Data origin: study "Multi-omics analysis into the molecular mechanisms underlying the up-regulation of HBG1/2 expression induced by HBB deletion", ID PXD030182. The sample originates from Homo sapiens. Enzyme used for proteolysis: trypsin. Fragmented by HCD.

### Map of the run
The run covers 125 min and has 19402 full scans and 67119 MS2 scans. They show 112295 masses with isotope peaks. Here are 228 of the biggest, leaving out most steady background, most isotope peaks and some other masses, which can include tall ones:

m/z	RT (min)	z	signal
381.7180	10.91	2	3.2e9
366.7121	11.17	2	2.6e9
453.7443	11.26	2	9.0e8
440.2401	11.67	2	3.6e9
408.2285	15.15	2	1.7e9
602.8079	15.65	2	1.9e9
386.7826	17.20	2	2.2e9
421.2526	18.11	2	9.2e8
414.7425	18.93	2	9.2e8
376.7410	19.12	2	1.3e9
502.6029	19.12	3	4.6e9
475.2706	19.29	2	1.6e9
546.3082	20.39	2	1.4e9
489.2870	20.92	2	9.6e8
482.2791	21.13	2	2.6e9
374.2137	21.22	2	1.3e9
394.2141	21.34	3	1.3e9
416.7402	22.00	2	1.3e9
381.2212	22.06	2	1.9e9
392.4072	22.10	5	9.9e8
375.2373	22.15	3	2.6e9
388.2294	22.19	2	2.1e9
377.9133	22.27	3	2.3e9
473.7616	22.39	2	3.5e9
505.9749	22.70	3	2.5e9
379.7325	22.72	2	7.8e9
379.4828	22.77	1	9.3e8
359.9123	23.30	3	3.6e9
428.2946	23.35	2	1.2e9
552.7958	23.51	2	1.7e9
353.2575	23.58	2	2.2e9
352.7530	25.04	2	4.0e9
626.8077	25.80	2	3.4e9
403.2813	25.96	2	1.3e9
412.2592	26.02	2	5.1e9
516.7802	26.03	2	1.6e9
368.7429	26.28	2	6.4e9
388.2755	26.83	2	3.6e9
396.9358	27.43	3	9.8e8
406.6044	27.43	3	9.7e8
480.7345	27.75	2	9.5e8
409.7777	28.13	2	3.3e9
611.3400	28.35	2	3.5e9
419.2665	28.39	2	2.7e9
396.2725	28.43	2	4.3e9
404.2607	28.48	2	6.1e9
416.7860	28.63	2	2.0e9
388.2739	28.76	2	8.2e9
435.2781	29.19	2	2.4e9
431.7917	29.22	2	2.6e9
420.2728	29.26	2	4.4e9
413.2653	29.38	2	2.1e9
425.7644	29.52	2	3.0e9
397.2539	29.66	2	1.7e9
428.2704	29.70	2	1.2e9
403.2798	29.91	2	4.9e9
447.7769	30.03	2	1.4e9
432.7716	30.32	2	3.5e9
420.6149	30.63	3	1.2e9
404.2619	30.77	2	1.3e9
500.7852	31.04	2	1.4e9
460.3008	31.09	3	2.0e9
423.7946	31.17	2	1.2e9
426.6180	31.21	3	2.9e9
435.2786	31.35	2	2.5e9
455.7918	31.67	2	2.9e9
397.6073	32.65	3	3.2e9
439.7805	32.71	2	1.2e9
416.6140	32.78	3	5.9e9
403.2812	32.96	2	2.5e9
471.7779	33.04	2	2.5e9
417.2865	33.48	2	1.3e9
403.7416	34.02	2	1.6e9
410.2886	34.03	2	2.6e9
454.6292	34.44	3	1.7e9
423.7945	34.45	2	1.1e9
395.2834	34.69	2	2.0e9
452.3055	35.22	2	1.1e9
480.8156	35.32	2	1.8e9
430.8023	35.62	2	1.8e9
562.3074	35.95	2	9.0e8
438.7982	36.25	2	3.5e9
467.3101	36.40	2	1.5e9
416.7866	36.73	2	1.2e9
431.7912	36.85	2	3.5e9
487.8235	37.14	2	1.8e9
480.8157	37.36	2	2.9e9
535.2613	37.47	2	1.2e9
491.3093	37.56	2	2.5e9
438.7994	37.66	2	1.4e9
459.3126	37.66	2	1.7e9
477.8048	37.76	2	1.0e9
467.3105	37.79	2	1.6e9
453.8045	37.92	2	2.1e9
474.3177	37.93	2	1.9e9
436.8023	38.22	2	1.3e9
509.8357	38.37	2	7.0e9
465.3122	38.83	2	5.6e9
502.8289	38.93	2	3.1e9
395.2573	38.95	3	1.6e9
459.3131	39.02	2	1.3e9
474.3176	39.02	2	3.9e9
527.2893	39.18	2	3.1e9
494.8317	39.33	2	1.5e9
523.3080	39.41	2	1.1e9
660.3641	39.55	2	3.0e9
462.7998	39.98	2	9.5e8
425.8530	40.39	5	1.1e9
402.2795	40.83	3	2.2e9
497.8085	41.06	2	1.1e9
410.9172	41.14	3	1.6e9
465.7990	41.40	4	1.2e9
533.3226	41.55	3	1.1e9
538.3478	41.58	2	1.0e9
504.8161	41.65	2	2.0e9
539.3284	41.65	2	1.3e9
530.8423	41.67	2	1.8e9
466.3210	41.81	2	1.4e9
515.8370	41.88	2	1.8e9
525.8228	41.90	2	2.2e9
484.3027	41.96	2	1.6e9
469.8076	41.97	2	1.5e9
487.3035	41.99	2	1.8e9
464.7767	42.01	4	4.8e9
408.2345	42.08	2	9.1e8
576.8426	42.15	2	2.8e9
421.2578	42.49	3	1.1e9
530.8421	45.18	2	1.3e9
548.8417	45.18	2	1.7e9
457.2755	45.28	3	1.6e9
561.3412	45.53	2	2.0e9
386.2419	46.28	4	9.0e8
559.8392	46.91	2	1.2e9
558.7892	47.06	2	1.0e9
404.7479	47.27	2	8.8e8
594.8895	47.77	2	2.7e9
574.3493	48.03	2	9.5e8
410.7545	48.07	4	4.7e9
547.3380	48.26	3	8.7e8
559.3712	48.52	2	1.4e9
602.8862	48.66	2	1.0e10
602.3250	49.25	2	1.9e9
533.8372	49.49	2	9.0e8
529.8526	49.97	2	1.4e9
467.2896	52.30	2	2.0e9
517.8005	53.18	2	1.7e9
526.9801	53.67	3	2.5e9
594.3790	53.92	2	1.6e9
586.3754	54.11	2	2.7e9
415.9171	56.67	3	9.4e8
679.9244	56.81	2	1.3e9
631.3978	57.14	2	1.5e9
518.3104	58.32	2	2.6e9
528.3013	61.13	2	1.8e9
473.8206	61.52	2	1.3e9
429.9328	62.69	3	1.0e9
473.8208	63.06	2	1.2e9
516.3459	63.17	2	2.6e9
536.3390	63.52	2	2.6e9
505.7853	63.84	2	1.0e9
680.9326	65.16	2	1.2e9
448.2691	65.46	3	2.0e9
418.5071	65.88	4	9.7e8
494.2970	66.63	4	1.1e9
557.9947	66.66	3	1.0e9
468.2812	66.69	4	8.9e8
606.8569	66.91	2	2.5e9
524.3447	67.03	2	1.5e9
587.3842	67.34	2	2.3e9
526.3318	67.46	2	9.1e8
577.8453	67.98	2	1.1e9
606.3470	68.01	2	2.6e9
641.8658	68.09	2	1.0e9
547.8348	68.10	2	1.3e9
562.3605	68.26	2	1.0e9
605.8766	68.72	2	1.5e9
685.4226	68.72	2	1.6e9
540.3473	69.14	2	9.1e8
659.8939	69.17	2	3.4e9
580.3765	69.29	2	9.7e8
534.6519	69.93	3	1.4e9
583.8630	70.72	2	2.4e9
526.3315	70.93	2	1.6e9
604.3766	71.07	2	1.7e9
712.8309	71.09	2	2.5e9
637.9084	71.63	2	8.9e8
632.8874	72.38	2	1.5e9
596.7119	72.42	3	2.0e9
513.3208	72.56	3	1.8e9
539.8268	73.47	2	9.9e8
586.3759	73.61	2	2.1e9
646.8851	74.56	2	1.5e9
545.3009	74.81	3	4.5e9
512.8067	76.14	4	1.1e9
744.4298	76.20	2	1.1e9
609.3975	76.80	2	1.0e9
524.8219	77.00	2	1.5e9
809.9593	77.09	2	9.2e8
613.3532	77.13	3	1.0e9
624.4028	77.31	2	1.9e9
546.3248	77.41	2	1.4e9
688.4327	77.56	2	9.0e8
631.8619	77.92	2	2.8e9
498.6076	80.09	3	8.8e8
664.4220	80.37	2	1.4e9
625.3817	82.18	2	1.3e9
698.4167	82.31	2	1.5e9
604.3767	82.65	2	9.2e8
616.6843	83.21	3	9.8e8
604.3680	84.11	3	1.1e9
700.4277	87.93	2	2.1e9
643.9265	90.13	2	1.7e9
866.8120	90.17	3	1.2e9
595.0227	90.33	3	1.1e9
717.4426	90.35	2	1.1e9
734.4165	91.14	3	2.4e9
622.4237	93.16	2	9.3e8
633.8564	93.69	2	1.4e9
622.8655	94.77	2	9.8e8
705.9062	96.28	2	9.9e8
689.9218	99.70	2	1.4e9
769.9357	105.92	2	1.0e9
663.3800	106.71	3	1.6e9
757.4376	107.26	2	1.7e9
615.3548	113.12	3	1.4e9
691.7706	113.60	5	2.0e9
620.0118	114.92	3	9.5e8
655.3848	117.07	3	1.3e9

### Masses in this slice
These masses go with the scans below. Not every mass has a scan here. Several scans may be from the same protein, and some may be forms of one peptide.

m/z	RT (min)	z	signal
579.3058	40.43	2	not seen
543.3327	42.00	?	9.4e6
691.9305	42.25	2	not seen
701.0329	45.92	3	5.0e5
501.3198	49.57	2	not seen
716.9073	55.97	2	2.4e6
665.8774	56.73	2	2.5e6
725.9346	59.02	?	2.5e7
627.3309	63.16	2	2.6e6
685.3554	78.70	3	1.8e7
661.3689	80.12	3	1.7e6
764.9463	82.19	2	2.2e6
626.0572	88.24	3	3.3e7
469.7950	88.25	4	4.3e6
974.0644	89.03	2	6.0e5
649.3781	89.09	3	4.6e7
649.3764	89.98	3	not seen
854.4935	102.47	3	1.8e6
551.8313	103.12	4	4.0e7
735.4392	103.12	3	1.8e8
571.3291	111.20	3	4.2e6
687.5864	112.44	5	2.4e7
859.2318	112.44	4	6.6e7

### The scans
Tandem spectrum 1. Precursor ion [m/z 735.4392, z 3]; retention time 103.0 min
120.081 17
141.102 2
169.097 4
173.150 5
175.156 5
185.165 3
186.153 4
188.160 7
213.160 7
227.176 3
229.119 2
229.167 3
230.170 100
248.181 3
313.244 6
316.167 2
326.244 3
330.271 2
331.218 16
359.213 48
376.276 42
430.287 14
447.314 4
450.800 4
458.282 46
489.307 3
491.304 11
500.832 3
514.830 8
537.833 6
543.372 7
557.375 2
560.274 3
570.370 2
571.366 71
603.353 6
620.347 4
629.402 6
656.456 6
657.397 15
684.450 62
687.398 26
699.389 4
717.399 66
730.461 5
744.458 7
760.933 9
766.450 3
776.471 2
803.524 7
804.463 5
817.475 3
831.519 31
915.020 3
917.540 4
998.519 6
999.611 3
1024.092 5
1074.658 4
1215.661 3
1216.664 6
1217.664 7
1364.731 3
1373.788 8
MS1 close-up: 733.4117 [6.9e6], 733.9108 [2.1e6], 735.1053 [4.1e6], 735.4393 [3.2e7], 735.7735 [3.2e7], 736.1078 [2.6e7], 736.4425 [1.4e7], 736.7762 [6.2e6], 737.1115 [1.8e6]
Candidate: [TMT6plex]-EVLLFPAMK[TMT6plex]PEDK[TMT6plex]
Confidence in the match: 99%
From: Lysine--tRNA ligase (KARS1, Q15046)
Annotation:
120.081 17 immonium F
141.102 2 internal-PA-CO
169.097 4 internal-PA
173.150 5 ?
175.156 5 ?
185.165 3 internal-VL-CO
186.153 4 ?
188.160 7 ?
213.160 7 internal-VL
227.176 3 internal-LL
229.119 2 ?
229.167 3 ?
230.170 100 cleaved tag
248.181 3 ?
313.244 6 ?
316.167 2 internal-FPA
326.244 3 internal-VLL
330.271 2 ?
331.218 16 a_1
359.213 48 b_1
376.276 42 y_1
430.287 14 a_2
447.314 4 ?
450.800 4 ?
458.282 46 b_2
489.307 3 internal-MK[TMT6plex]
491.304 11 y_2
500.832 3 ?
514.830 8 ?
537.833 6 y_5 2+
543.372 7 a_3
557.375 2 ?
560.274 3 ?
570.370 2 ?
571.366 71 b_3
603.353 6 y_6 2+
620.347 4 y_3
629.402 6 ?
656.456 6 a_4
657.397 15 internal-PAMK[TMT6plex]
684.450 62 b_4
687.398 26 y_8 2+
699.389 4 y_4-H2O
717.399 66 y_4
730.461 5 ?
744.458 7 b_9 2+
760.933 9 y_9 2+
766.450 3 ?
776.471 2 ?
803.524 7 a_5
804.463 5 ?
817.475 3 y_10 2+
831.519 31 b_5
915.020 3 b_12 2+
917.540 4 ?
998.519 6 ?
999.611 3 b_7
1024.092 5 ?
1074.658 4 y_5
1215.661 3 ?
1216.664 6 ?
1217.664 7 ?
1364.731 3 ?
1373.788 8 y_8

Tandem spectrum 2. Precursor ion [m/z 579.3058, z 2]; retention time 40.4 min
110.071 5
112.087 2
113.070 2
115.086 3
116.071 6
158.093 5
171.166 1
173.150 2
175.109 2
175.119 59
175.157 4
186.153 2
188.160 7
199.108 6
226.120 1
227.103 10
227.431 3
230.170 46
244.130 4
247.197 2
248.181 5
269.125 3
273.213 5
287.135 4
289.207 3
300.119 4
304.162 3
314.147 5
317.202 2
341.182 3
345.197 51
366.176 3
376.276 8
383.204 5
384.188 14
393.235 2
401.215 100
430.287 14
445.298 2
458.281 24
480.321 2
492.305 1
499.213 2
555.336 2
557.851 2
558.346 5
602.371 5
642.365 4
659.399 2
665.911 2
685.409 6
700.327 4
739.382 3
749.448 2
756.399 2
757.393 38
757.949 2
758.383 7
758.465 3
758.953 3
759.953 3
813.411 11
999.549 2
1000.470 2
Candidate: [TMT6plex]-DLPSDPER
Confidence in the match: 99%
From: Mitotic checkpoint serine/threonine-protein kinase BUB1 beta (BUB1B, O60566)
Annotation:
110.071 5 ?
112.087 2 immonium R-NH3
113.070 2 ?
115.086 3 ?
116.071 6 ?
158.093 5 y_1-NH3
171.166 1 ?
173.150 2 ?
175.109 2 ?
175.119 59 y_1
175.157 4 ?
186.153 2 ?
188.160 7 ?
199.108 6 internal-PE-CO
226.120 1 ?
227.103 10 internal-PE
227.431 3 ?
230.170 46 cleaved tag
244.130 4 ?
247.197 2 ?
248.181 5 ?
269.125 3 ?
273.213 5 ?
287.135 4 y_2-NH3
289.207 3 ?
300.119 4 internal-PSD
304.162 3 y_2
314.147 5 ?
317.202 2 a_1
341.182 3 ?
345.197 51 b_1
366.176 3 ?
376.276 8 ?
383.204 5 y_3-H2O
384.188 14 y_3-NH3
393.235 2 ?
401.215 100 y_3
430.287 14 a_2
445.298 2 ?
458.281 24 b_2
480.321 2 ?
492.305 1 ?
499.213 2 y_4-NH3
555.336 2 b_3
557.851 2 ?
558.346 5 ?
602.371 5 ?
642.365 4 b_4
659.399 2 ?
665.911 2 ?
685.409 6 ?
700.327 4 y_6
739.382 3 b_5-H2O
749.448 2 ?
756.399 2 ?
757.393 38 b_5
757.949 2 ?
758.383 7 ?
758.465 3 ?
758.953 3 ?
759.953 3 ?
813.411 11 y_7
999.549 2 ?
1000.470 2 ?

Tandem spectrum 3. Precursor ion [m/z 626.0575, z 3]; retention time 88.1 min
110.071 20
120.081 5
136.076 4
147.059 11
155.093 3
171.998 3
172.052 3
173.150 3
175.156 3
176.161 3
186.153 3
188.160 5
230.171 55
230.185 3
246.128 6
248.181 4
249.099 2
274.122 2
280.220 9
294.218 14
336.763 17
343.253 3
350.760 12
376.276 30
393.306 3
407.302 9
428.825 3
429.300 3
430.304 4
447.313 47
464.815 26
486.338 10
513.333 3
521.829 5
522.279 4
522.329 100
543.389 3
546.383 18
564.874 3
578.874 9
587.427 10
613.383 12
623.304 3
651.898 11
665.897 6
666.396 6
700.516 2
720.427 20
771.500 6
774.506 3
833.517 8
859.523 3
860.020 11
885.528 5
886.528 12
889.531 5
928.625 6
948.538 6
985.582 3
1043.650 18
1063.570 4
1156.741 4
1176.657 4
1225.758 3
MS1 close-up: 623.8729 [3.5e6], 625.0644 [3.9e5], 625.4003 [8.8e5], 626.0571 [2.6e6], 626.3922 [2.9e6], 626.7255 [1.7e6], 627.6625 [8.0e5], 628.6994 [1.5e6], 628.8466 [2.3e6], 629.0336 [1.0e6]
Candidate: [+229.1629]-K[+229.1629]ILDDIC[+71.0371]VAK[+229.1629]
Confidence in the match: 90%
From: Lysine--tRNA ligase (KARS1, Q15046)
Annotation:
110.071 20 ?
120.081 5 ?
136.076 4 ?
147.059 11 ?
155.093 3 ?
171.998 3 ?
172.052 3 ?
173.150 3 ?
175.156 3 ?
176.161 3 ?
186.153 3 ?
188.160 5 ?
230.171 55 cleaved tag
230.185 3 ?
246.128 6 internal-C[+71.0371]V-CO
248.181 4 ?
249.099 2 ?
274.122 2 internal-C[+71.0371]V
280.220 9 ?
294.218 14 b_1 2+
336.763 17 ?
343.253 3 ?
350.760 12 b_2 2+
376.276 30 y_1
393.306 3 ?
407.302 9 b_3 2+
428.825 3 ?
429.300 3 y_2-H2O
430.304 4 ?
447.313 47 y_2
464.815 26 b_4 2+
486.338 10 ?
513.333 3 ?
521.829 5 ?
522.279 4 ?
522.329 100 b_5 2+
543.389 3 ?
546.383 18 y_3
564.874 3 ?
578.874 9 b_6 2+
587.427 10 b_1
613.383 12 ?
623.304 3 ?
651.898 11 ?
665.897 6 b_7 2+
666.396 6 b_7 2+ 13C
700.516 2 b_2
720.427 20 y_4
771.500 6 ?
774.506 3 ?
833.517 8 y_5
859.523 3 ?
860.020 11 ?
885.528 5 ?
886.528 12 ?
889.531 5 ?
928.625 6 b_4
948.538 6 y_6
985.582 3 ?
1043.650 18 b_5
1063.570 4 y_7
1156.741 4 b_6
1176.657 4 y_8
1225.758 3 ?

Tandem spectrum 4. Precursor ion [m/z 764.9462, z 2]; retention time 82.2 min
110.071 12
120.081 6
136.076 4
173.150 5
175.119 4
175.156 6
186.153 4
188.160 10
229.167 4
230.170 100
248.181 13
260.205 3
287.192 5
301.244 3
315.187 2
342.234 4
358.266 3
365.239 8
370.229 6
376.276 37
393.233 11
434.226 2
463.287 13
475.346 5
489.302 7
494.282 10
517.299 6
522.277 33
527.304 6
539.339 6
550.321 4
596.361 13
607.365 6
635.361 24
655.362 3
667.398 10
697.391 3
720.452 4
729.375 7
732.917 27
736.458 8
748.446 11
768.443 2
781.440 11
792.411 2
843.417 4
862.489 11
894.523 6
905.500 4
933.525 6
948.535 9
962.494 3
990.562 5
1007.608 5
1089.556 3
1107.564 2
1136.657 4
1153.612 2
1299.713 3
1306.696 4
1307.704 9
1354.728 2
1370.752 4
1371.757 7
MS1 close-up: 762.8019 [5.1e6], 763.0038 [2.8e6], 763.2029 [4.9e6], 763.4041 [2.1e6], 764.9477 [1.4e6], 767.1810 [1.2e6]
Candidate: [TMT6plex]-YELLNAGYK[TMT6plex]
Confidence in the match: 99%
From: DNA-directed RNA polymerase III subunit RPC1 (POLR3A, O14802)
Annotation:
110.071 12 ?
120.081 6 ?
136.076 4 immonium Y
173.150 5 ?
175.119 4 ?
175.156 6 ?
186.153 4 ?
188.160 10 ?
229.167 4 ?
230.170 100 cleaved tag
248.181 13 ?
260.205 3 ?
287.192 5 ?
301.244 3 ?
315.187 2 ?
342.234 4 ?
358.266 3 y_1-H2O
365.239 8 a_1
370.229 6 ?
376.276 37 y_1
393.233 11 b_1
434.226 2 ?
463.287 13 ?
475.346 5 ?
489.302 7 ?
494.282 10 a_2
517.299 6 ?
522.277 33 b_2
527.304 6 ?
539.339 6 y_2
550.321 4 ?
596.361 13 y_3
607.365 6 a_3
635.361 24 b_3
655.362 3 ?
667.398 10 y_4
697.391 3 ?
720.452 4 a_4
729.375 7 ?
732.917 27 ?
736.458 8 ?
748.446 11 b_4
768.443 2 ?
781.440 11 y_5
792.411 2 ?
843.417 4 ?
862.489 11 b_5
894.523 6 y_6
905.500 4 ?
933.525 6 b_6
948.535 9 ?
962.494 3 ?
990.562 5 ?
1007.608 5 y_7
1089.556 3 ?
1107.564 2 ?
1136.657 4 y_8
1153.612 2 b_8
1299.713 3 ?
1306.696 4 ?
1307.704 9 ?
1354.728 2 ?
1370.752 4 ?
1371.757 7 ?

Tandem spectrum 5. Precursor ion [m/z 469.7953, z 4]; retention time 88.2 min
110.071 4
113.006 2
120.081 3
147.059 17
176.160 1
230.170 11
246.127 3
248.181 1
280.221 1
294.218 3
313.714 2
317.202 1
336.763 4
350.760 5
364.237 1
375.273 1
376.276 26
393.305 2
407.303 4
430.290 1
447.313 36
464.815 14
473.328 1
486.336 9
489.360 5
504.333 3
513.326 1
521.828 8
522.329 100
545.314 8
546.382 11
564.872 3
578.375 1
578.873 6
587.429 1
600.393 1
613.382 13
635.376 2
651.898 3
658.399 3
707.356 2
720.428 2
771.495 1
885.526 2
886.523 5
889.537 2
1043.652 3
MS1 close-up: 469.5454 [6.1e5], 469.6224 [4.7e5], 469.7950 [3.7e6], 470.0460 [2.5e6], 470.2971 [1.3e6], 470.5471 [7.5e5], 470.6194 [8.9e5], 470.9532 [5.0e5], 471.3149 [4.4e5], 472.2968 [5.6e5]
The same neutral mass as scan 3, in a different charge state and at about the same time. The peaks in common include that scan's b_4 2+, b_5, b_5 2+, b_6 2+, y_1, y_2, y_3 and y_4.
Candidate: [+229.1629]-K[+229.1629]ILDDIC[+71.0371]VAK[+229.1629]
Confidence in the match: 90%
From: Lysine--tRNA ligase (KARS1, Q15046)
Annotation:
110.071 4 ?
113.006 2 ?
120.081 3 ?
147.059 17 ?
176.160 1 ?
230.170 11 cleaved tag
246.127 3 ?
248.181 1 ?
280.221 1 ?
294.218 3 b_1 2+
313.714 2 ?
317.202 1 ?
336.763 4 ?
350.760 5 b_2 2+
364.237 1 ?
375.273 1 ?
376.276 26 y_1
393.305 2 ?
407.303 4 b_3 2+
430.290 1 y_2-NH3
447.313 36 y_2
464.815 14 b_4 2+
473.328 1 ?
486.336 9 ?
489.360 5 ?
504.333 3 ?
513.326 1 b_5-H2O 2+
521.828 8 ?
522.329 100 b_5 2+
545.314 8 ?
546.382 11 y_3
564.872 3 ?
578.375 1 ?
578.873 6 b_6 2+
587.429 1 b_1
600.393 1 ?
613.382 13 ?
635.376 2 ?
651.898 3 ?
658.399 3 ?
707.356 2 ?
720.428 2 y_4
771.495 1 ?
885.526 2 ?
886.523 5 ?
889.537 2 ?
1043.652 3 b_5

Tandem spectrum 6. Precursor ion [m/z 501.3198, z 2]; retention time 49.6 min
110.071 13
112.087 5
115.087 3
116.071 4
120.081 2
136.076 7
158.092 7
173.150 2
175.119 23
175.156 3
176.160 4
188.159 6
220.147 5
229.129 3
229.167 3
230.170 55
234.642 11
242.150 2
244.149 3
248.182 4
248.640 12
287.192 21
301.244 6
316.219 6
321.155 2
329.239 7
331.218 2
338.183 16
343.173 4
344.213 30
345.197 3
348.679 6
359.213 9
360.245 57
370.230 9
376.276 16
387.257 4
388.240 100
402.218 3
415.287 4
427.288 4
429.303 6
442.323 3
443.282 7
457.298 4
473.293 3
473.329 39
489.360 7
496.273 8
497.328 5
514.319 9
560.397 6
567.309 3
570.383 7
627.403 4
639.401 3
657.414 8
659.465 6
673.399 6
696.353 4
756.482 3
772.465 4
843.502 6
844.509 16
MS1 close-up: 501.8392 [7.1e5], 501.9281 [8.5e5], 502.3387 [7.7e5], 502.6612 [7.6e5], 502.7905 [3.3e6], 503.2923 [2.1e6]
Candidate: [TMT6plex]-VLQSVAR
Confidence in the match: 75%
Not ruled out: anything else (confidence 25%)
From: Isoform 2 of Cell division cycle protein 27 homolog (CDC27, P30260-2), if the peptide is right
Annotation:
110.071 13 ?
112.087 5 immonium R-NH3
115.087 3 ?
116.071 4 ?
120.081 2 ?
136.076 7 ?
158.092 7 y_1-NH3
173.150 2 ?
175.119 23 y_1
175.156 3 ?
176.160 4 ?
188.159 6 ?
220.147 5 ?
229.129 3 y_2-NH3
229.167 3 ?
230.170 55 cleaved tag
234.642 11 ?
242.150 2 ?
244.149 3 ?
248.182 4 ?
248.640 12 ?
287.192 21 ?
301.244 6 a_1
316.219 6 ?
321.155 2 ?
329.239 7 b_1
331.218 2 ?
338.183 16 ?
343.173 4 ?
344.213 30 ?
345.197 3 ?
348.679 6 ?
359.213 9 ?
360.245 57 ?
370.230 9 ?
376.276 16 ?
387.257 4 ?
388.240 100 ?
402.218 3 ?
415.287 4 ?
427.288 4 ?
429.303 6 ?
442.323 3 b_2
443.282 7 ?
457.298 4 ?
473.293 3 ?
473.329 39 ?
489.360 7 ?
496.273 8 ?
497.328 5 ?
514.319 9 ?
560.397 6 ?
567.309 3 ?
570.383 7 b_3
627.403 4 ?
639.401 3 b_4-H2O
657.414 8 b_4
659.465 6 ?
673.399 6 y_6
696.353 4 ?
756.482 3 b_5
772.465 4 ?
843.502 6 ?
844.509 16 ?

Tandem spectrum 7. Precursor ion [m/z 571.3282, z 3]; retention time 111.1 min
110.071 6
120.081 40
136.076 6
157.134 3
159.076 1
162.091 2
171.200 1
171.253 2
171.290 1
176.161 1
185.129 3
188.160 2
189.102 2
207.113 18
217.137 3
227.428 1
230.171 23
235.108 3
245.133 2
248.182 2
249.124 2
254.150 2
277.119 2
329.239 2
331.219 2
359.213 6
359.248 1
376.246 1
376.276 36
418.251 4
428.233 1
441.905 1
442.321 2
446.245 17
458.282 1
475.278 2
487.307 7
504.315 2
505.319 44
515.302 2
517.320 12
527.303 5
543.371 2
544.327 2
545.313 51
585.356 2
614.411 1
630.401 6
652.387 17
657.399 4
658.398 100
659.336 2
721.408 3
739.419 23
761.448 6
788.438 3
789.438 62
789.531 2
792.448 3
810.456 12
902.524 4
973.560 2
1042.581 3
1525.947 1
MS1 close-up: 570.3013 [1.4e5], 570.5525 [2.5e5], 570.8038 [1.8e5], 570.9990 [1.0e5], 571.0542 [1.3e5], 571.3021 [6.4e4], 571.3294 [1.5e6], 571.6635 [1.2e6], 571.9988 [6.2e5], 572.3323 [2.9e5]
Candidate: [TMT6plex]-ESVLMLASFEK[TMT6plex]
Confidence in the match: 99%
From: DNA-directed RNA polymerase III subunit RPC1 (POLR3A, O14802)
Annotation:
110.071 6 ?
120.081 40 immonium F
136.076 6 ?
157.134 3 internal-LA-CO
159.076 1 internal-AS
162.091 2 ?
171.200 1 ?
171.253 2 ?
171.290 1 ?
176.161 1 ?
185.129 3 internal-LA
188.160 2 ?
189.102 2 ?
207.113 18 internal-SF-CO
217.137 3 internal-LM-CO
227.428 1 ?
230.171 23 cleaved tag
235.108 3 internal-SF
245.133 2 internal-LM
248.182 2 ?
249.124 2 internal-FE-CO
254.150 2 ?
277.119 2 internal-FE
329.239 2 ?
331.219 2 a_1
359.213 6 b_1
359.248 1 y_1-NH3
376.246 1 ?
376.276 36 y_1
418.251 4 a_2
428.233 1 b_2-H2O
441.905 1 ?
442.321 2 ?
446.245 17 b_2
458.282 1 ?
475.278 2 ?
487.307 7 y_2-H2O
504.315 2 ?
505.319 44 y_2
515.302 2 ?
517.320 12 a_3
527.303 5 b_3-H2O
543.371 2 ?
544.327 2 ?
545.313 51 b_3
585.356 2 ?
614.411 1 ?
630.401 6 a_4
652.387 17 y_3
657.399 4 ?
658.398 100 b_4
659.336 2 ?
721.408 3 y_4-H2O
739.419 23 y_4
761.448 6 a_5
788.438 3 ?
789.438 62 b_5
789.531 2 ?
792.448 3 y_5-H2O
810.456 12 y_5
902.524 4 b_6
973.560 2 b_7
1042.581 3 b_8-H2O
1525.947 1 ?

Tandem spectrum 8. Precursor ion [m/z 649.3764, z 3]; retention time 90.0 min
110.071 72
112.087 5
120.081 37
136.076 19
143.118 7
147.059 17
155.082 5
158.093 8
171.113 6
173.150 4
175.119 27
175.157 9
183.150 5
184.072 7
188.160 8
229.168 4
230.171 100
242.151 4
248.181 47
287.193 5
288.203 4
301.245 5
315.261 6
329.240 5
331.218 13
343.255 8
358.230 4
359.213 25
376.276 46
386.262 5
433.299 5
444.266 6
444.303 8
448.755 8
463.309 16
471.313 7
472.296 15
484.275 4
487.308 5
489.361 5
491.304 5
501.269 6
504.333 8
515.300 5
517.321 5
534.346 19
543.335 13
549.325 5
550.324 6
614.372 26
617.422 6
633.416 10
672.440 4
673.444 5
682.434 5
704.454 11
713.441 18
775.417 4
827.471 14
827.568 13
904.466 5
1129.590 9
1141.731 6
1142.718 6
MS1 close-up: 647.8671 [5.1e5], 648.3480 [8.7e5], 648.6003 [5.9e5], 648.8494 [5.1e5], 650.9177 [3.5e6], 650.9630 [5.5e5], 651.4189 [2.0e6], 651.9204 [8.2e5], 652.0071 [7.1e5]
Candidate: [+229.1629]-VDVAVNC[+71.0371]AGIAVASK[+229.1629]
Confidence in the match: 90%
From: 3-hydroxyacyl-CoA dehydrogenase type-2 (HSD17B10, Q99714)
Annotation:
110.071 72 ?
112.087 5 ?
120.081 37 ?
136.076 19 ?
143.118 7 ?
147.059 17 ?
155.082 5 ?
158.093 8 ?
171.113 6 ?
173.150 4 ?
175.119 27 ?
175.157 9 ?
183.150 5 ?
184.072 7 ?
188.160 8 ?
229.168 4 ?
230.171 100 cleaved tag
242.151 4 internal-AGI
248.181 47 ?
287.193 5 ?
288.203 4 ?
301.245 5 a_1
315.261 6 ?
329.240 5 b_1
331.218 13 ?
343.255 8 ?
358.230 4 ?
359.213 25 ?
376.276 46 y_1
386.262 5 ?
433.299 5 ?
444.266 6 b_2
444.303 8 ?
448.755 8 ?
463.309 16 y_2
471.313 7 ?
472.296 15 ?
484.275 4 ?
487.308 5 ?
489.361 5 ?
491.304 5 ?
501.269 6 ?
504.333 8 ?
515.300 5 ?
517.321 5 y_3-NH3
534.346 19 y_3
543.335 13 b_3
549.325 5 ?
550.324 6 ?
614.372 26 b_4
617.422 6 ?
633.416 10 y_4
672.440 4 ?
673.444 5 ?
682.434 5 ?
704.454 11 y_5
713.441 18 b_5
775.417 4 ?
827.471 14 ?
827.568 13 ?
904.466 5 ?
1129.590 9 b_9
1141.731 6 ?
1142.718 6 ?

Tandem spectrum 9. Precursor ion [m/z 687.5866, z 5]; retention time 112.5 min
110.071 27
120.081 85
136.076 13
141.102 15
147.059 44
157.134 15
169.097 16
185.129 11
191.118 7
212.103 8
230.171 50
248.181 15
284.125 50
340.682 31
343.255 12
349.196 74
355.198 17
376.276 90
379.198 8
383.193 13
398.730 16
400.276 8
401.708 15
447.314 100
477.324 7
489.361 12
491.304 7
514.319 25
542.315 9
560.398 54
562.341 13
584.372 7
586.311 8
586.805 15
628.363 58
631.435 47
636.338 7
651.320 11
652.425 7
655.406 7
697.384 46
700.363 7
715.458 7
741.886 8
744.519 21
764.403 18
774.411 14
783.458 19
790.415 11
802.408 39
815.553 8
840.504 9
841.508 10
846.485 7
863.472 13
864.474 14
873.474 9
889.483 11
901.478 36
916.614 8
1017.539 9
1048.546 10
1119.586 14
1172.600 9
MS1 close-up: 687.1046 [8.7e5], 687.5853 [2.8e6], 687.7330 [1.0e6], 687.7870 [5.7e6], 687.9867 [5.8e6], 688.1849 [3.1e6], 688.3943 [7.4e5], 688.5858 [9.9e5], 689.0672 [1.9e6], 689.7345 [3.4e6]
Candidate: [+229.1629]-LGNNC[+71.0371]VFAPADVTSEK[+229.1629]DVQTALALAK[+229.1629]
Confidence in the match: 90%
From: 3-hydroxyacyl-CoA dehydrogenase type-2 (HSD17B10, Q99714)
Annotation:
110.071 27 ?
120.081 85 immonium F
136.076 13 ?
141.102 15 internal-AP-CO
147.059 44 ?
157.134 15 internal-AL-CO
169.097 16 internal-AP
185.129 11 internal-AL
191.118 7 ?
212.103 8 ?
230.171 50 cleaved tag
248.181 15 ?
284.125 50 internal-PAD
340.682 31 ?
343.255 12 b_1
349.196 74 ?
355.198 17 ?
376.276 90 y_1
379.198 8 ?
383.193 13 internal-PADV
398.730 16 ?
400.276 8 b_2
401.708 15 ?
447.314 100 y_2
477.324 7 ?
489.361 12 ?
491.304 7 ?
514.319 25 b_3
542.315 9 ?
560.398 54 y_3
562.341 13 ?
584.372 7 ?
586.311 8 ?
586.805 15 ?
628.363 58 b_4
631.435 47 y_4
636.338 7 ?
651.320 11 ?
652.425 7 ?
655.406 7 ?
697.384 46 ?
700.363 7 ?
715.458 7 ?
741.886 8 ?
744.519 21 y_5
764.403 18 ?
774.411 14 a_5
783.458 19 ?
790.415 11 ?
802.408 39 b_5
815.553 8 y_6
840.504 9 ?
841.508 10 ?
846.485 7 ?
863.472 13 ?
864.474 14 ?
873.474 9 ?
889.483 11 ?
901.478 36 b_6
916.614 8 ?
1017.539 9 ?
1048.546 10 b_7
1119.586 14 b_8
1172.600 9 ?

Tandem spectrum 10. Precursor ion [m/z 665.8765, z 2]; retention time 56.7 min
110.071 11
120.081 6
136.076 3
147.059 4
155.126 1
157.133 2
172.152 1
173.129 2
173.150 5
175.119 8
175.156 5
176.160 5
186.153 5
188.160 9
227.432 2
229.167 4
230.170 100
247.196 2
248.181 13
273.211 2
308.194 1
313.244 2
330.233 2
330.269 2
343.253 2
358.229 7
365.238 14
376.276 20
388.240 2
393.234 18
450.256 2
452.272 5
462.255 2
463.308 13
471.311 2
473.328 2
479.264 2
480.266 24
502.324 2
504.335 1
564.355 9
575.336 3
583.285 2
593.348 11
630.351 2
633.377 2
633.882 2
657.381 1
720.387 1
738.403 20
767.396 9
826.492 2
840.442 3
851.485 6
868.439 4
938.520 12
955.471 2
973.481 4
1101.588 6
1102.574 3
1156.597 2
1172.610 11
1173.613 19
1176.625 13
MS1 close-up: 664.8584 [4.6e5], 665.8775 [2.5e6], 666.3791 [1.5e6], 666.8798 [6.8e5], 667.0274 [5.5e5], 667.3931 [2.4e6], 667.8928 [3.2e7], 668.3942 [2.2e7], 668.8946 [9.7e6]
Candidate: [+229.1629]-YSIC[+71.0371]TSK[+229.1629]
Confidence in the match: 90%
From: DNA-directed RNA polymerase III subunit RPC1 (POLR3A, O14802)
Annotation:
110.071 11 ?
120.081 6 ?
136.076 3 immonium Y
147.059 4 ?
155.126 1 ?
157.133 2 ?
172.152 1 ?
173.129 2 ?
173.150 5 ?
175.119 8 ?
175.156 5 ?
176.160 5 ?
186.153 5 ?
188.160 9 ?
227.432 2 ?
229.167 4 ?
230.170 100 cleaved tag
247.196 2 ?
248.181 13 ?
273.211 2 ?
308.194 1 ?
313.244 2 ?
330.233 2 ?
330.269 2 ?
343.253 2 ?
358.229 7 ?
365.238 14 a_1
376.276 20 y_1
388.240 2 ?
393.234 18 b_1
450.256 2 ?
452.272 5 a_2
462.255 2 b_2-H2O
463.308 13 y_2
471.311 2 ?
473.328 2 ?
479.264 2 ?
480.266 24 b_2
502.324 2 ?
504.335 1 ?
564.355 9 y_3
575.336 3 b_3-H2O
583.285 2 ?
593.348 11 b_3
630.351 2 ?
633.377 2 ?
633.882 2 ?
657.381 1 ?
720.387 1 y_4-H2O
738.403 20 y_4
767.396 9 b_4
826.492 2 ?
840.442 3 ?
851.485 6 y_5
868.439 4 b_5
938.520 12 y_6
955.471 2 b_6
973.481 4 ?
1101.588 6 ?
1102.574 3 ?
1156.597 2 ?
1172.610 11 ?
1173.613 19 ?
1176.625 13 ?

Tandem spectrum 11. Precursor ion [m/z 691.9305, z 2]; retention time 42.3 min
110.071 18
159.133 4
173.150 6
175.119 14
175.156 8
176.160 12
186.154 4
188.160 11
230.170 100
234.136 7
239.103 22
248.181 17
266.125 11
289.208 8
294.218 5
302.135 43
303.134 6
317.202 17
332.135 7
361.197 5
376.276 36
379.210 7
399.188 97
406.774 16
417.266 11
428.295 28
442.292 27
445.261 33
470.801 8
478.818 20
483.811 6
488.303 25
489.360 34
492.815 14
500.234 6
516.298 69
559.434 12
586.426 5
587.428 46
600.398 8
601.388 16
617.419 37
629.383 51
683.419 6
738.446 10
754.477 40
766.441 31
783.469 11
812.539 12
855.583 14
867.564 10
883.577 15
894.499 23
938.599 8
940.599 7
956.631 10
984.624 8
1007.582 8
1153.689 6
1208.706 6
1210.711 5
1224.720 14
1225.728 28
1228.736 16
Candidate: [TMT6plex]-SQAIHQLK[TMT6plex]
Confidence in the match: 99%
From: Lysine--tRNA ligase (KARS1, Q15046)
Annotation:
110.071 18 immonium H
159.133 4 ?
173.150 6 ?
175.119 14 ?
175.156 8 ?
176.160 12 ?
186.154 4 ?
188.160 11 ?
230.170 100 cleaved tag
234.136 7 ?
239.103 22 ?
248.181 17 ?
266.125 11 ?
289.208 8 a_1
294.218 5 ?
302.135 43 ?
303.134 6 ?
317.202 17 b_1
332.135 7 ?
361.197 5 ?
376.276 36 y_1
379.210 7 internal-IHQ
399.188 97 ?
406.774 16 ?
417.266 11 a_2
428.295 28 ?
442.292 27 ?
445.261 33 b_2
470.801 8 ?
478.818 20 ?
483.811 6 ?
488.303 25 a_3
489.360 34 y_2
492.815 14 ?
500.234 6 ?
516.298 69 b_3
559.434 12 ?
586.426 5 ?
587.428 46 ?
600.398 8 y_3-NH3
601.388 16 a_4
617.419 37 y_3
629.383 51 b_4
683.419 6 precursor-NH3 2+
738.446 10 a_5
754.477 40 y_4
766.441 31 b_5
783.469 11 ?
812.539 12 ?
855.583 14 ?
867.564 10 y_5
883.577 15 ?
894.499 23 b_6
938.599 8 y_6
940.599 7 ?
956.631 10 ?
984.624 8 ?
1007.582 8 b_7
1153.689 6 ?
1208.706 6 ?
1210.711 5 ?
1224.720 14 ?
1225.728 28 ?
1228.736 16 ?

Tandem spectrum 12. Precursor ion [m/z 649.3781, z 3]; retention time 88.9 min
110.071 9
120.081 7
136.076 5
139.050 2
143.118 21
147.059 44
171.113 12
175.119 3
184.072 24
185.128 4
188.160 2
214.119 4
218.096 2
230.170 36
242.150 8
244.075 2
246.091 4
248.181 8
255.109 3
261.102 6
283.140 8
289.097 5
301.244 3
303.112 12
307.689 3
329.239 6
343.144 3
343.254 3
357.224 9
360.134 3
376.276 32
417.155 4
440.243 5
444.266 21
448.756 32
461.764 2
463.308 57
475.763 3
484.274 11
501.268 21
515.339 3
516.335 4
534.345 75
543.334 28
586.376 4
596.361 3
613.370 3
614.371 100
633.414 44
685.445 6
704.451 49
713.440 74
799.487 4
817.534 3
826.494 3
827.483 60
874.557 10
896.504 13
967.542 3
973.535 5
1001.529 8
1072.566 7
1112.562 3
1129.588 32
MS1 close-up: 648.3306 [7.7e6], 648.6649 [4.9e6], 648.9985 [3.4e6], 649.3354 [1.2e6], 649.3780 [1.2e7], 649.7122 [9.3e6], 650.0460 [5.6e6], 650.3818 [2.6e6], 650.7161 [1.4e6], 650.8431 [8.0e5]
Same precursor as scan 8. The peaks in common include that scan's b_4, b_5, b_9, y_1, y_2, y_3, y_4 and y_5.
Candidate: [+229.1629]-VDVAVNC[+71.0371]AGIAVASK[+229.1629]
Confidence in the match: 90%
From: 3-hydroxyacyl-CoA dehydrogenase type-2 (HSD17B10, Q99714)
Annotation:
110.071 9 ?
120.081 7 ?
136.076 5 ?
139.050 2 ?
143.118 21 internal-VA-CO
147.059 44 ?
171.113 12 internal-VA
175.119 3 ?
184.072 24 ?
185.128 4 internal-IA
188.160 2 ?
214.119 4 internal-VN
218.096 2 internal-C[+71.0371]A-CO
230.170 36 cleaved tag
242.150 8 internal-AGI
244.075 2 ?
246.091 4 internal-C[+71.0371]A
248.181 8 ?
255.109 3 ?
261.102 6 internal-NC[+71.0371]-CO
283.140 8 ?
289.097 5 internal-NC[+71.0371]
301.244 3 a_1
303.112 12 internal-C[+71.0371]AG
307.689 3 ?
329.239 6 b_1
343.144 3 ?
343.254 3 ?
357.224 9 ?
360.134 3 internal-NC[+71.0371]A
376.276 32 y_1
417.155 4 internal-NC[+71.0371]AG
440.243 5 ?
444.266 21 b_2
448.756 32 ?
461.764 2 ?
463.308 57 y_2
475.763 3 ?
484.274 11 ?
501.268 21 ?
515.339 3 a_3
516.335 4 y_3-H2O
534.345 75 y_3
543.334 28 b_3
586.376 4 a_4
596.361 3 b_4-H2O
613.370 3 ?
614.371 100 b_4
633.414 44 y_4
685.445 6 a_5
704.451 49 y_5
713.440 74 b_5
799.487 4 a_6
817.534 3 y_6
826.494 3 ?
827.483 60 b_6
874.557 10 y_7
896.504 13 ?
967.542 3 ?
973.535 5 a_7
1001.529 8 b_7
1072.566 7 b_8
1112.562 3 b_9-NH3
1129.588 32 b_9

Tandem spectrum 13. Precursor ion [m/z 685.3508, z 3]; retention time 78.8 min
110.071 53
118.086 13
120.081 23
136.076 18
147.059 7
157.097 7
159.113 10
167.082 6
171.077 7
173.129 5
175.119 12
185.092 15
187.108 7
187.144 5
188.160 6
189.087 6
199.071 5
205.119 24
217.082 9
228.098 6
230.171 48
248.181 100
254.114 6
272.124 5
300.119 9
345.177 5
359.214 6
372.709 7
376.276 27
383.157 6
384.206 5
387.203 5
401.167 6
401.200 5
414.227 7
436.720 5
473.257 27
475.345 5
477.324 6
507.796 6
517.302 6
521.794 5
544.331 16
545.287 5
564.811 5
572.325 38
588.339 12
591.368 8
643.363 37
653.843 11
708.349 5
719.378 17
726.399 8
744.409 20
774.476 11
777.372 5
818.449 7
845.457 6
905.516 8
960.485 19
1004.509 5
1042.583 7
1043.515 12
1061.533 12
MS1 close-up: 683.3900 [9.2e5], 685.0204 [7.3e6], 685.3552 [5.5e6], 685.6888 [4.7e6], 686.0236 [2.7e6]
Candidate: [TMT6plex]-ENVATTDTLESTTVGTSV
Confidence in the match: 99%
From: Lysine--tRNA ligase (KARS1, Q15046)
Annotation:
110.071 53 ?
118.086 13 y_1
120.081 23 ?
136.076 18 ?
147.059 7 ?
157.097 7 ?
159.113 10 ?
167.082 6 ?
171.077 7 ?
173.129 5 ?
175.119 12 ?
185.092 15 ?
187.108 7 y_2-H2O
187.144 5 ?
188.160 6 ?
189.087 6 ?
199.071 5 ?
205.119 24 y_2
217.082 9 ?
228.098 6 ?
230.171 48 cleaved tag
248.181 100 ?
254.114 6 ?
272.124 5 ?
300.119 9 ?
345.177 5 y_4-H2O
359.214 6 b_1
372.709 7 ?
376.276 27 ?
383.157 6 ?
384.206 5 ?
387.203 5 ?
401.167 6 ?
401.200 5 ?
414.227 7 ?
436.720 5 ?
473.257 27 b_2
475.345 5 ?
477.324 6 ?
507.796 6 ?
517.302 6 ?
521.794 5 ?
544.331 16 a_3
545.287 5 ?
564.811 5 ?
572.325 38 b_3
588.339 12 ?
591.368 8 ?
643.363 37 b_4
653.843 11 ?
708.349 5 ?
719.378 17 ?
726.399 8 b_5-H2O
744.409 20 b_5
774.476 11 ?
777.372 5 ?
818.449 7 ?
845.457 6 b_6
905.516 8 ?
960.485 19 b_7
1004.509 5 ?
1042.583 7 ?
1043.515 12 b_8-H2O
1061.533 12 b_8

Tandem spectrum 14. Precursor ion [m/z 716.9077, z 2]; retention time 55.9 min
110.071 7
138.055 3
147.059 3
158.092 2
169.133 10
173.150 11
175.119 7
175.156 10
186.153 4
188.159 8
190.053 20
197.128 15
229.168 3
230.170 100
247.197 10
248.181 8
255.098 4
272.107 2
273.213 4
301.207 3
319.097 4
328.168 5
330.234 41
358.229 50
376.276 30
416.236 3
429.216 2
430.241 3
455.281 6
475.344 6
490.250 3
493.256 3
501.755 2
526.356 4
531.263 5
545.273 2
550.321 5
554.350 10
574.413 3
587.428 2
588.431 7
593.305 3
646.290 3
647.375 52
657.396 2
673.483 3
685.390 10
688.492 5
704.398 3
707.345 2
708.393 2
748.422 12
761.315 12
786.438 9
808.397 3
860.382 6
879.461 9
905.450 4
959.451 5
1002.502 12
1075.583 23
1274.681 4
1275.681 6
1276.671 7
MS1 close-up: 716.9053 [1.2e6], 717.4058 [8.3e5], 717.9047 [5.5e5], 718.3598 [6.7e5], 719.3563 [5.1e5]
Candidate: [+229.1629]-QPVMTPC[+71.0371]K[+229.1629]
Confidence in the match: 90%
From: Mitotic checkpoint serine/threonine-protein kinase BUB1 beta (BUB1B, O60566)
Annotation:
110.071 7 ?
138.055 3 ?
147.059 3 ?
158.092 2 ?
169.133 10 internal-PV-CO
173.150 11 ?
175.119 7 ?
175.156 10 ?
186.153 4 ?
188.159 8 ?
190.053 20 ?
197.128 15 internal-PV
229.168 3 ?
230.170 100 cleaved tag
247.197 10 ?
248.181 8 ?
255.098 4 ?
272.107 2 internal-PC[+71.0371]
273.213 4 ?
301.207 3 ?
319.097 4 ?
328.168 5 internal-PVM
330.234 41 a_1
358.229 50 b_1
376.276 30 y_1
416.236 3 ?
429.216 2 internal-PVMT
430.241 3 ?
455.281 6 b_2
475.344 6 ?
490.250 3 ?
493.256 3 ?
501.755 2 ?
526.356 4 a_3
531.263 5 ?
545.273 2 ?
550.321 5 y_2
554.350 10 b_3
574.413 3 ?
587.428 2 ?
588.431 7 ?
593.305 3 ?
646.290 3 ?
647.375 52 y_3
657.396 2 a_4
673.483 3 ?
685.390 10 b_4
688.492 5 ?
704.398 3 ?
707.345 2 ?
708.393 2 precursor-NH3 2+
748.422 12 y_4
761.315 12 ?
786.438 9 b_5
808.397 3 ?
860.382 6 ?
879.461 9 y_5
905.450 4 ?
959.451 5 ?
1002.502 12 ?
1075.583 23 y_7
1274.681 4 ?
1275.681 6 ?
1276.671 7 ?

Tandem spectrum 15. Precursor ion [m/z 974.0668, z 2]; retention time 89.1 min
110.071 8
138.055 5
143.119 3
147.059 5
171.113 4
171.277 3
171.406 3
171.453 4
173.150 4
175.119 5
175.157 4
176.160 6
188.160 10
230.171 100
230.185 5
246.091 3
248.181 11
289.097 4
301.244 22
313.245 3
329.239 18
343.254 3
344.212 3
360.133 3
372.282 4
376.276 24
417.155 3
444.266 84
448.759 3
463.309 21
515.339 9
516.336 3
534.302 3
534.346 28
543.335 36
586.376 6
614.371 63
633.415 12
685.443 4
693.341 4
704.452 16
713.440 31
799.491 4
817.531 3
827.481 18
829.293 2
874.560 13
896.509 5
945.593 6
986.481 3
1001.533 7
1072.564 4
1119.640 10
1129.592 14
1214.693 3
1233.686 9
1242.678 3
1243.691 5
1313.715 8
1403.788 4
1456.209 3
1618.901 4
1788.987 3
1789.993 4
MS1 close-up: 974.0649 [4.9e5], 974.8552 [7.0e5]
Candidate: [+229.1629]-VDVAVNC[+71.0371]AGIAVASK[+229.1629] isolated at M+1
Confidence in the match: 90%
From: 3-hydroxyacyl-CoA dehydrogenase type-2 (HSD17B10, Q99714)
Annotation:
110.071 8 ?
138.055 5 ?
143.119 3 internal-VA-CO
147.059 5 ?
171.113 4 internal-VA
171.277 3 ?
171.406 3 ?
171.453 4 ?
173.150 4 ?
175.119 5 ?
175.157 4 ?
176.160 6 ?
188.160 10 ?
230.171 100 cleaved tag
230.185 5 ?
246.091 3 internal-C[+71.0371]A
248.181 11 ?
289.097 4 internal-NC[+71.0371]
301.244 22 a_1
313.245 3 ?
329.239 18 b_1
343.254 3 ?
344.212 3 ?
360.133 3 internal-NC[+71.0371]A
372.282 4 ?
376.276 24 y_1
417.155 3 internal-NC[+71.0371]AG
444.266 84 b_2
448.759 3 ?
463.309 21 y_2
515.339 9 a_3
516.336 3 y_3-H2O
534.302 3 ?
534.346 28 y_3
543.335 36 b_3
586.376 6 a_4
614.371 63 b_4
633.415 12 y_4
685.443 4 a_5
693.341 4 ?
704.452 16 y_5
713.440 31 b_5
799.491 4 a_6
817.531 3 y_6
827.481 18 b_6
829.293 2 ?
874.560 13 y_7
896.509 5 ?
945.593 6 y_8
986.481 3 ?
1001.533 7 b_7
1072.564 4 b_8
1119.640 10 y_9
1129.592 14 b_9
1214.693 3 ?
1233.686 9 y_10
1242.678 3 b_10
1243.691 5 b_10 13C
1313.715 8 b_11
1403.788 4 y_12
1456.209 3 ?
1618.901 4 ?
1788.987 3 ?
1789.993 4 ?

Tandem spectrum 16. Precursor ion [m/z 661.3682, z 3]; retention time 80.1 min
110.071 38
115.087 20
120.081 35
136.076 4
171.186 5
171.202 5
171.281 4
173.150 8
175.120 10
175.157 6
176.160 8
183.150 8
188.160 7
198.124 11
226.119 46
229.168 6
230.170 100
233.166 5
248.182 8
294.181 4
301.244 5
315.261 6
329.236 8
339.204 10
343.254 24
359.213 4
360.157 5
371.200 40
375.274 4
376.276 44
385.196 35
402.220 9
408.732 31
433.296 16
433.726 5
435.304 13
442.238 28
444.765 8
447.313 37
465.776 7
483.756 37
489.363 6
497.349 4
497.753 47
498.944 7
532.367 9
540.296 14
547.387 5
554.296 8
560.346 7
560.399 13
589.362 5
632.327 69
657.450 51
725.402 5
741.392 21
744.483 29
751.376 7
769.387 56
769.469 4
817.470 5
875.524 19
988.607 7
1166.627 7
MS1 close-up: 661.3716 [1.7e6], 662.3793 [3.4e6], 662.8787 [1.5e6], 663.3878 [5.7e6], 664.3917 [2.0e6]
Candidate: [+229.1629]-IC[+71.0371]DHPQIMSPLAK[+229.1629]
Confidence in the match: 90%
From: Lysine--tRNA ligase (KARS1, Q15046)
Annotation:
110.071 38 immonium H
115.087 20 ?
120.081 35 ?
136.076 4 ?
171.186 5 ?
171.202 5 ?
171.281 4 ?
173.150 8 ?
175.120 10 ?
175.157 6 ?
176.160 8 ?
183.150 8 ?
188.160 7 ?
198.124 11 internal-PQ-CO
226.119 46 internal-PQ
229.168 6 ?
230.170 100 cleaved tag
233.166 5 ?
248.182 8 ?
294.181 4 ?
301.244 5 ?
315.261 6 a_1
329.236 8 ?
339.204 10 internal-PQI
343.254 24 b_1
359.213 4 ?
360.157 5 ?
371.200 40 ?
375.274 4 ?
376.276 44 y_1
385.196 35 b_4 2+
402.220 9 ?
408.732 31 ?
433.296 16 ?
433.726 5 b_5 2+
435.304 13 ?
442.238 28 ?
444.765 8 ?
447.313 37 y_2
465.776 7 ?
483.756 37 ?
489.363 6 ?
497.349 4 ?
497.753 47 b_6 2+
498.944 7 ?
532.367 9 ?
540.296 14 ?
547.387 5 ?
554.296 8 b_7 2+
560.346 7 ?
560.399 13 y_3
589.362 5 ?
632.327 69 b_3
657.450 51 y_4
725.402 5 ?
741.392 21 a_4
744.483 29 y_5
751.376 7 b_4-H2O
769.387 56 b_4
769.469 4 ?
817.470 5 ?
875.524 19 y_6
988.607 7 y_7
1166.627 7 ?

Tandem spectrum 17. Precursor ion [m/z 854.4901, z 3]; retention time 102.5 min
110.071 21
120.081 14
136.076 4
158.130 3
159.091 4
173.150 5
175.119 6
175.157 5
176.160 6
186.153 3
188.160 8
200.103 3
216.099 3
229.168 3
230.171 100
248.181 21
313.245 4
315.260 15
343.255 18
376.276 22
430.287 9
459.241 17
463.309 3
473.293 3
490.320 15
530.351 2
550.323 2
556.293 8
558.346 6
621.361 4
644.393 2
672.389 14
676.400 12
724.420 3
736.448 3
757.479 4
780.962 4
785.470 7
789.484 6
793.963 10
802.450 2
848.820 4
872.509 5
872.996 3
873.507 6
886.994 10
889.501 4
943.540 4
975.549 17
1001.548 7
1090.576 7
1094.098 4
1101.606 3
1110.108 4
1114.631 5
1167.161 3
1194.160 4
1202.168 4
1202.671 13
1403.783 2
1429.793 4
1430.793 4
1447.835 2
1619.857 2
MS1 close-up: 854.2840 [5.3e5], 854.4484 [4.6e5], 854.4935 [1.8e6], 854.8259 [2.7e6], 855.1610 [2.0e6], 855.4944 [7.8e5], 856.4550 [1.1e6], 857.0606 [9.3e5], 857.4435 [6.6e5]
Candidate: [TMT6plex]-LSQNISELK[TMT6plex]DGELWNK[TMT6plex]
Confidence in the match: 99%
From: Mitotic checkpoint serine/threonine-protein kinase BUB1 beta (BUB1B, O60566)
Annotation:
110.071 21 ?
120.081 14 ?
136.076 4 ?
158.130 3 ?
159.091 4 immonium W
173.150 5 ?
175.119 6 ?
175.157 5 ?
176.160 6 ?
186.153 3 ?
188.160 8 ?
200.103 3 ?
216.099 3 internal-SQ
229.168 3 ?
230.171 100 cleaved tag
248.181 21 ?
313.245 4 ?
315.260 15 a_1
343.255 18 b_1
376.276 22 y_1
430.287 9 b_2
459.241 17 ?
463.309 3 ?
473.293 3 y_2-NH3
490.320 15 y_2
530.351 2 a_3
550.323 2 ?
556.293 8 ?
558.346 6 b_3
621.361 4 ?
644.393 2 a_4
672.389 14 b_4
676.400 12 y_3
724.420 3 y_8 2+
736.448 3 b_9 2+
757.479 4 a_5
780.962 4 y_9 2+
785.470 7 b_5
789.484 6 y_4
793.963 10 b_10 2+
802.450 2 ?
848.820 4 precursor-NH3 3+
872.509 5 b_6
872.996 3 ?
873.507 6 ?
886.994 10 b_12 2+
889.501 4 ?
943.540 4 b_13 2+
975.549 17 y_6
1001.548 7 b_7
1090.576 7 y_7
1094.098 4 ?
1101.606 3 y_15-NH3 2+
1110.108 4 y_15 2+
1114.631 5 b_8
1167.161 3 ?
1194.160 4 ?
1202.168 4 ?
1202.671 13 ?
1403.783 2 ?
1429.793 4 ?
1430.793 4 ?
1447.835 2 y_8
1619.857 2 ?

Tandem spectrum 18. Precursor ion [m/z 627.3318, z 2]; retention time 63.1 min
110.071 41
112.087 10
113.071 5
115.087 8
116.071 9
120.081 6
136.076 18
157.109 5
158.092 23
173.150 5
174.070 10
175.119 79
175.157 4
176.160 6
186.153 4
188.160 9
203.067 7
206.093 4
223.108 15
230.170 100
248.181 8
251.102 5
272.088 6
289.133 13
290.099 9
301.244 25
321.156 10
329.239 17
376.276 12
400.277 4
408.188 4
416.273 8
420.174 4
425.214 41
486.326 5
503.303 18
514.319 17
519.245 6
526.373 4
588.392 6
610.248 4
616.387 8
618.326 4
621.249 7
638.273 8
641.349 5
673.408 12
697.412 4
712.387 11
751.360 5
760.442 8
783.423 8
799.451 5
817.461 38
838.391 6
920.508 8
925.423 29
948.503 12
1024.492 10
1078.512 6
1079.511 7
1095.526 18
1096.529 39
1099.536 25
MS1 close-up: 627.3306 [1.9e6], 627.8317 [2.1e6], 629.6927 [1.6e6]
Candidate: [TMT6plex]-VSSLGSGMMR
Confidence in the match: 99%
From: Phosphatidylinositol-3-phosphatase SAC1 (SACM1L, Q9NTJ5)
Annotation:
110.071 41 ?
112.087 10 immonium R-NH3
113.071 5 ?
115.087 8 ?
116.071 9 ?
120.081 6 ?
136.076 18 ?
157.109 5 y_1-H2O
158.092 23 y_1-NH3
173.150 5 ?
174.070 10 ?
175.119 79 y_1
175.157 4 ?
176.160 6 ?
186.153 4 ?
188.160 9 ?
203.067 7 ?
206.093 4 ?
223.108 15 ?
230.170 100 cleaved tag
248.181 8 ?
251.102 5 ?
272.088 6 ?
289.133 13 y_2-NH3
290.099 9 ?
301.244 25 a_1
321.156 10 ?
329.239 17 b_1
376.276 12 ?
400.277 4 ?
408.188 4 ?
416.273 8 b_2
420.174 4 y_3-NH3
425.214 41 ?
486.326 5 ?
503.303 18 b_3
514.319 17 ?
519.245 6 ?
526.373 4 ?
588.392 6 a_4
610.248 4 ?
616.387 8 b_4
618.326 4 precursor-H2O 2+
621.249 7 y_6-NH3
638.273 8 y_6
641.349 5 ?
673.408 12 b_5
697.412 4 ?
712.387 11 ?
751.360 5 y_7
760.442 8 b_6
783.423 8 ?
799.451 5 b_7-H2O
817.461 38 b_7
838.391 6 y_8
920.508 8 a_8
925.423 29 y_9
948.503 12 b_8
1024.492 10 ?
1078.512 6 ?
1079.511 7 ?
1095.526 18 ?
1096.529 39 ?
1099.536 25 ?

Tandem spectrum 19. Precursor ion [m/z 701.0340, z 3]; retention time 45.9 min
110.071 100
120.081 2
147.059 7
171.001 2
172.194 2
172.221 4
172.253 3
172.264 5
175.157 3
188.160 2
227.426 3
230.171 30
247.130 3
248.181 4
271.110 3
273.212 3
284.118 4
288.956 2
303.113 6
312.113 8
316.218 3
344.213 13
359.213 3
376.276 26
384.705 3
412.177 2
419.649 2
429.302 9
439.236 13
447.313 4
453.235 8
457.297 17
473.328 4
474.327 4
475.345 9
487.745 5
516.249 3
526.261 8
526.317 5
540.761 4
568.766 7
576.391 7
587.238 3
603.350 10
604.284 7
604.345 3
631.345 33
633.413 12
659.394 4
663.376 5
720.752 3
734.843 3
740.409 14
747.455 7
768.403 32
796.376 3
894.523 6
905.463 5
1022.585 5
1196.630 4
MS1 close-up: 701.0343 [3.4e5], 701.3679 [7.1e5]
Candidate: [+229.1629]-NIC[+71.0371]HHC[+71.0371]GAFNGTVK[+229.1629]
Confidence in the match: 90%
From: DNA-directed RNA polymerase III subunit RPC1 (POLR3A, O14802)
Annotation:
110.071 100 immonium H
120.081 2 immonium F
147.059 7 ?
171.001 2 ?
172.194 2 ?
172.221 4 ?
172.253 3 ?
172.264 5 ?
175.157 3 ?
188.160 2 ?
227.426 3 ?
230.171 30 cleaved tag
247.130 3 ?
248.181 4 ?
271.110 3 ?
273.212 3 ?
284.118 4 internal-C[+71.0371]H-CO
288.956 2 ?
303.113 6 internal-C[+71.0371]GA
312.113 8 internal-C[+71.0371]H
316.218 3 a_1
344.213 13 b_1
359.213 3 ?
376.276 26 y_1
384.705 3 b_4 2+
412.177 2 ?
419.649 2 ?
429.302 9 a_2
439.236 13 ?
447.313 4 ?
453.235 8 b_5 2+
457.297 17 b_2
473.328 4 ?
474.327 4 ?
475.345 9 y_2
487.745 5 ?
516.249 3 ?
526.261 8 ?
526.317 5 ?
540.761 4 ?
568.766 7 b_7 2+
576.391 7 y_3
587.238 3 ?
603.350 10 a_3
604.284 7 b_8 2+
604.345 3 ?
631.345 33 b_3
633.413 12 y_4
659.394 4 ?
663.376 5 ?
720.752 3 ?
734.843 3 b_10 2+
740.409 14 a_4
747.455 7 y_5
768.403 32 b_4
796.376 3 ?
894.523 6 y_6
905.463 5 b_5
1022.585 5 y_8
1196.630 4 y_9

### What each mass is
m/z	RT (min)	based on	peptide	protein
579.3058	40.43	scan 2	[TMT6plex]-DLPSDPER	BUB1B
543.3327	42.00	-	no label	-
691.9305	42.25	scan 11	[TMT6plex]-SQAIHQLK[TMT6plex]	KARS1
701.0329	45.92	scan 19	[+229.1629]-NIC[+71.0371]HHC[+71.0371]GAFNGTVK[+229.1629]	POLR3A
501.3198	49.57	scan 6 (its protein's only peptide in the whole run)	[TMT6plex]-VLQSVAR (uncertain)	CDC27, if the peptide is right (rests on one peptide)
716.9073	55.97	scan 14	[+229.1629]-QPVMTPC[+71.0371]K[+229.1629]	BUB1B
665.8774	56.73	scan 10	[+229.1629]-YSIC[+71.0371]TSK[+229.1629]	POLR3A
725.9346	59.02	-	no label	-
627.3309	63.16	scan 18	[TMT6plex]-VSSLGSGMMR	SACM1L
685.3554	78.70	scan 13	[TMT6plex]-ENVATTDTLESTTVGTSV	KARS1
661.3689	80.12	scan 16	[+229.1629]-IC[+71.0371]DHPQIMSPLAK[+229.1629]	KARS1
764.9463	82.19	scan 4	[TMT6plex]-YELLNAGYK[TMT6plex]	POLR3A
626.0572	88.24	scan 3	[+229.1629]-K[+229.1629]ILDDIC[+71.0371]VAK[+229.1629]	KARS1
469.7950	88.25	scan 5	[+229.1629]-K[+229.1629]ILDDIC[+71.0371]VAK[+229.1629]	KARS1
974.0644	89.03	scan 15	[+229.1629]-VDVAVNC[+71.0371]AGIAVASK[+229.1629] isolated at M+1	HSD17B10
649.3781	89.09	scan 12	[+229.1629]-VDVAVNC[+71.0371]AGIAVASK[+229.1629]	HSD17B10
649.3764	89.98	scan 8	[+229.1629]-VDVAVNC[+71.0371]AGIAVASK[+229.1629]	HSD17B10
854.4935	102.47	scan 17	[TMT6plex]-LSQNISELK[TMT6plex]DGELWNK[TMT6plex]	BUB1B
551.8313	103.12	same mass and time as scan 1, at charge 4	[TMT6plex]-EVLLFPAMK[TMT6plex]PEDK[TMT6plex]	KARS1
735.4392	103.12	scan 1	[TMT6plex]-EVLLFPAMK[TMT6plex]PEDK[TMT6plex]	KARS1
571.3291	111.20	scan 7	[TMT6plex]-ESVLMLASFEK[TMT6plex]	POLR3A
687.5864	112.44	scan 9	[+229.1629]-LGNNC[+71.0371]VFAPADVTSEK[+229.1629]DVQTALALAK[+229.1629]	HSD17B10
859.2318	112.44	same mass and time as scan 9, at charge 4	[+229.1629]-LGNNC[+71.0371]VFAPADVTSEK[+229.1629]DVQTALALAK[+229.1629]	HSD17B10

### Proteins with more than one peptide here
- Scans 1, 3, 5, 11, 13 and 16: 5 peptides of Lysine--tRNA ligase (KARS1, Q15046). These scans cover residues 81-88, 421-430, 462-474, 566-578 and 580-597 of its 597 residues.
- Scans 2, 14 and 17: 3 peptides of Mitotic checkpoint serine/threonine-protein kinase BUB1 beta (BUB1B, O60566). These scans cover residues 350-357, 630-637 and 980-995 of its 1050 residues.
- Scans 4, 7, 10 and 19: 4 peptides of DNA-directed RNA polymerase III subunit RPC1 (POLR3A, O14802). These scans cover residues 154-167, 714-722, 1151-1157 and 1313-1323 of its 1390 residues.
- Scans 8, 9, 12 and 15: 2 peptides of 3-hydroxyacyl-CoA dehydrogenase type-2 (HSD17B10, Q99714). These scans cover residues 54-79 and 85-99 of its 261 residues.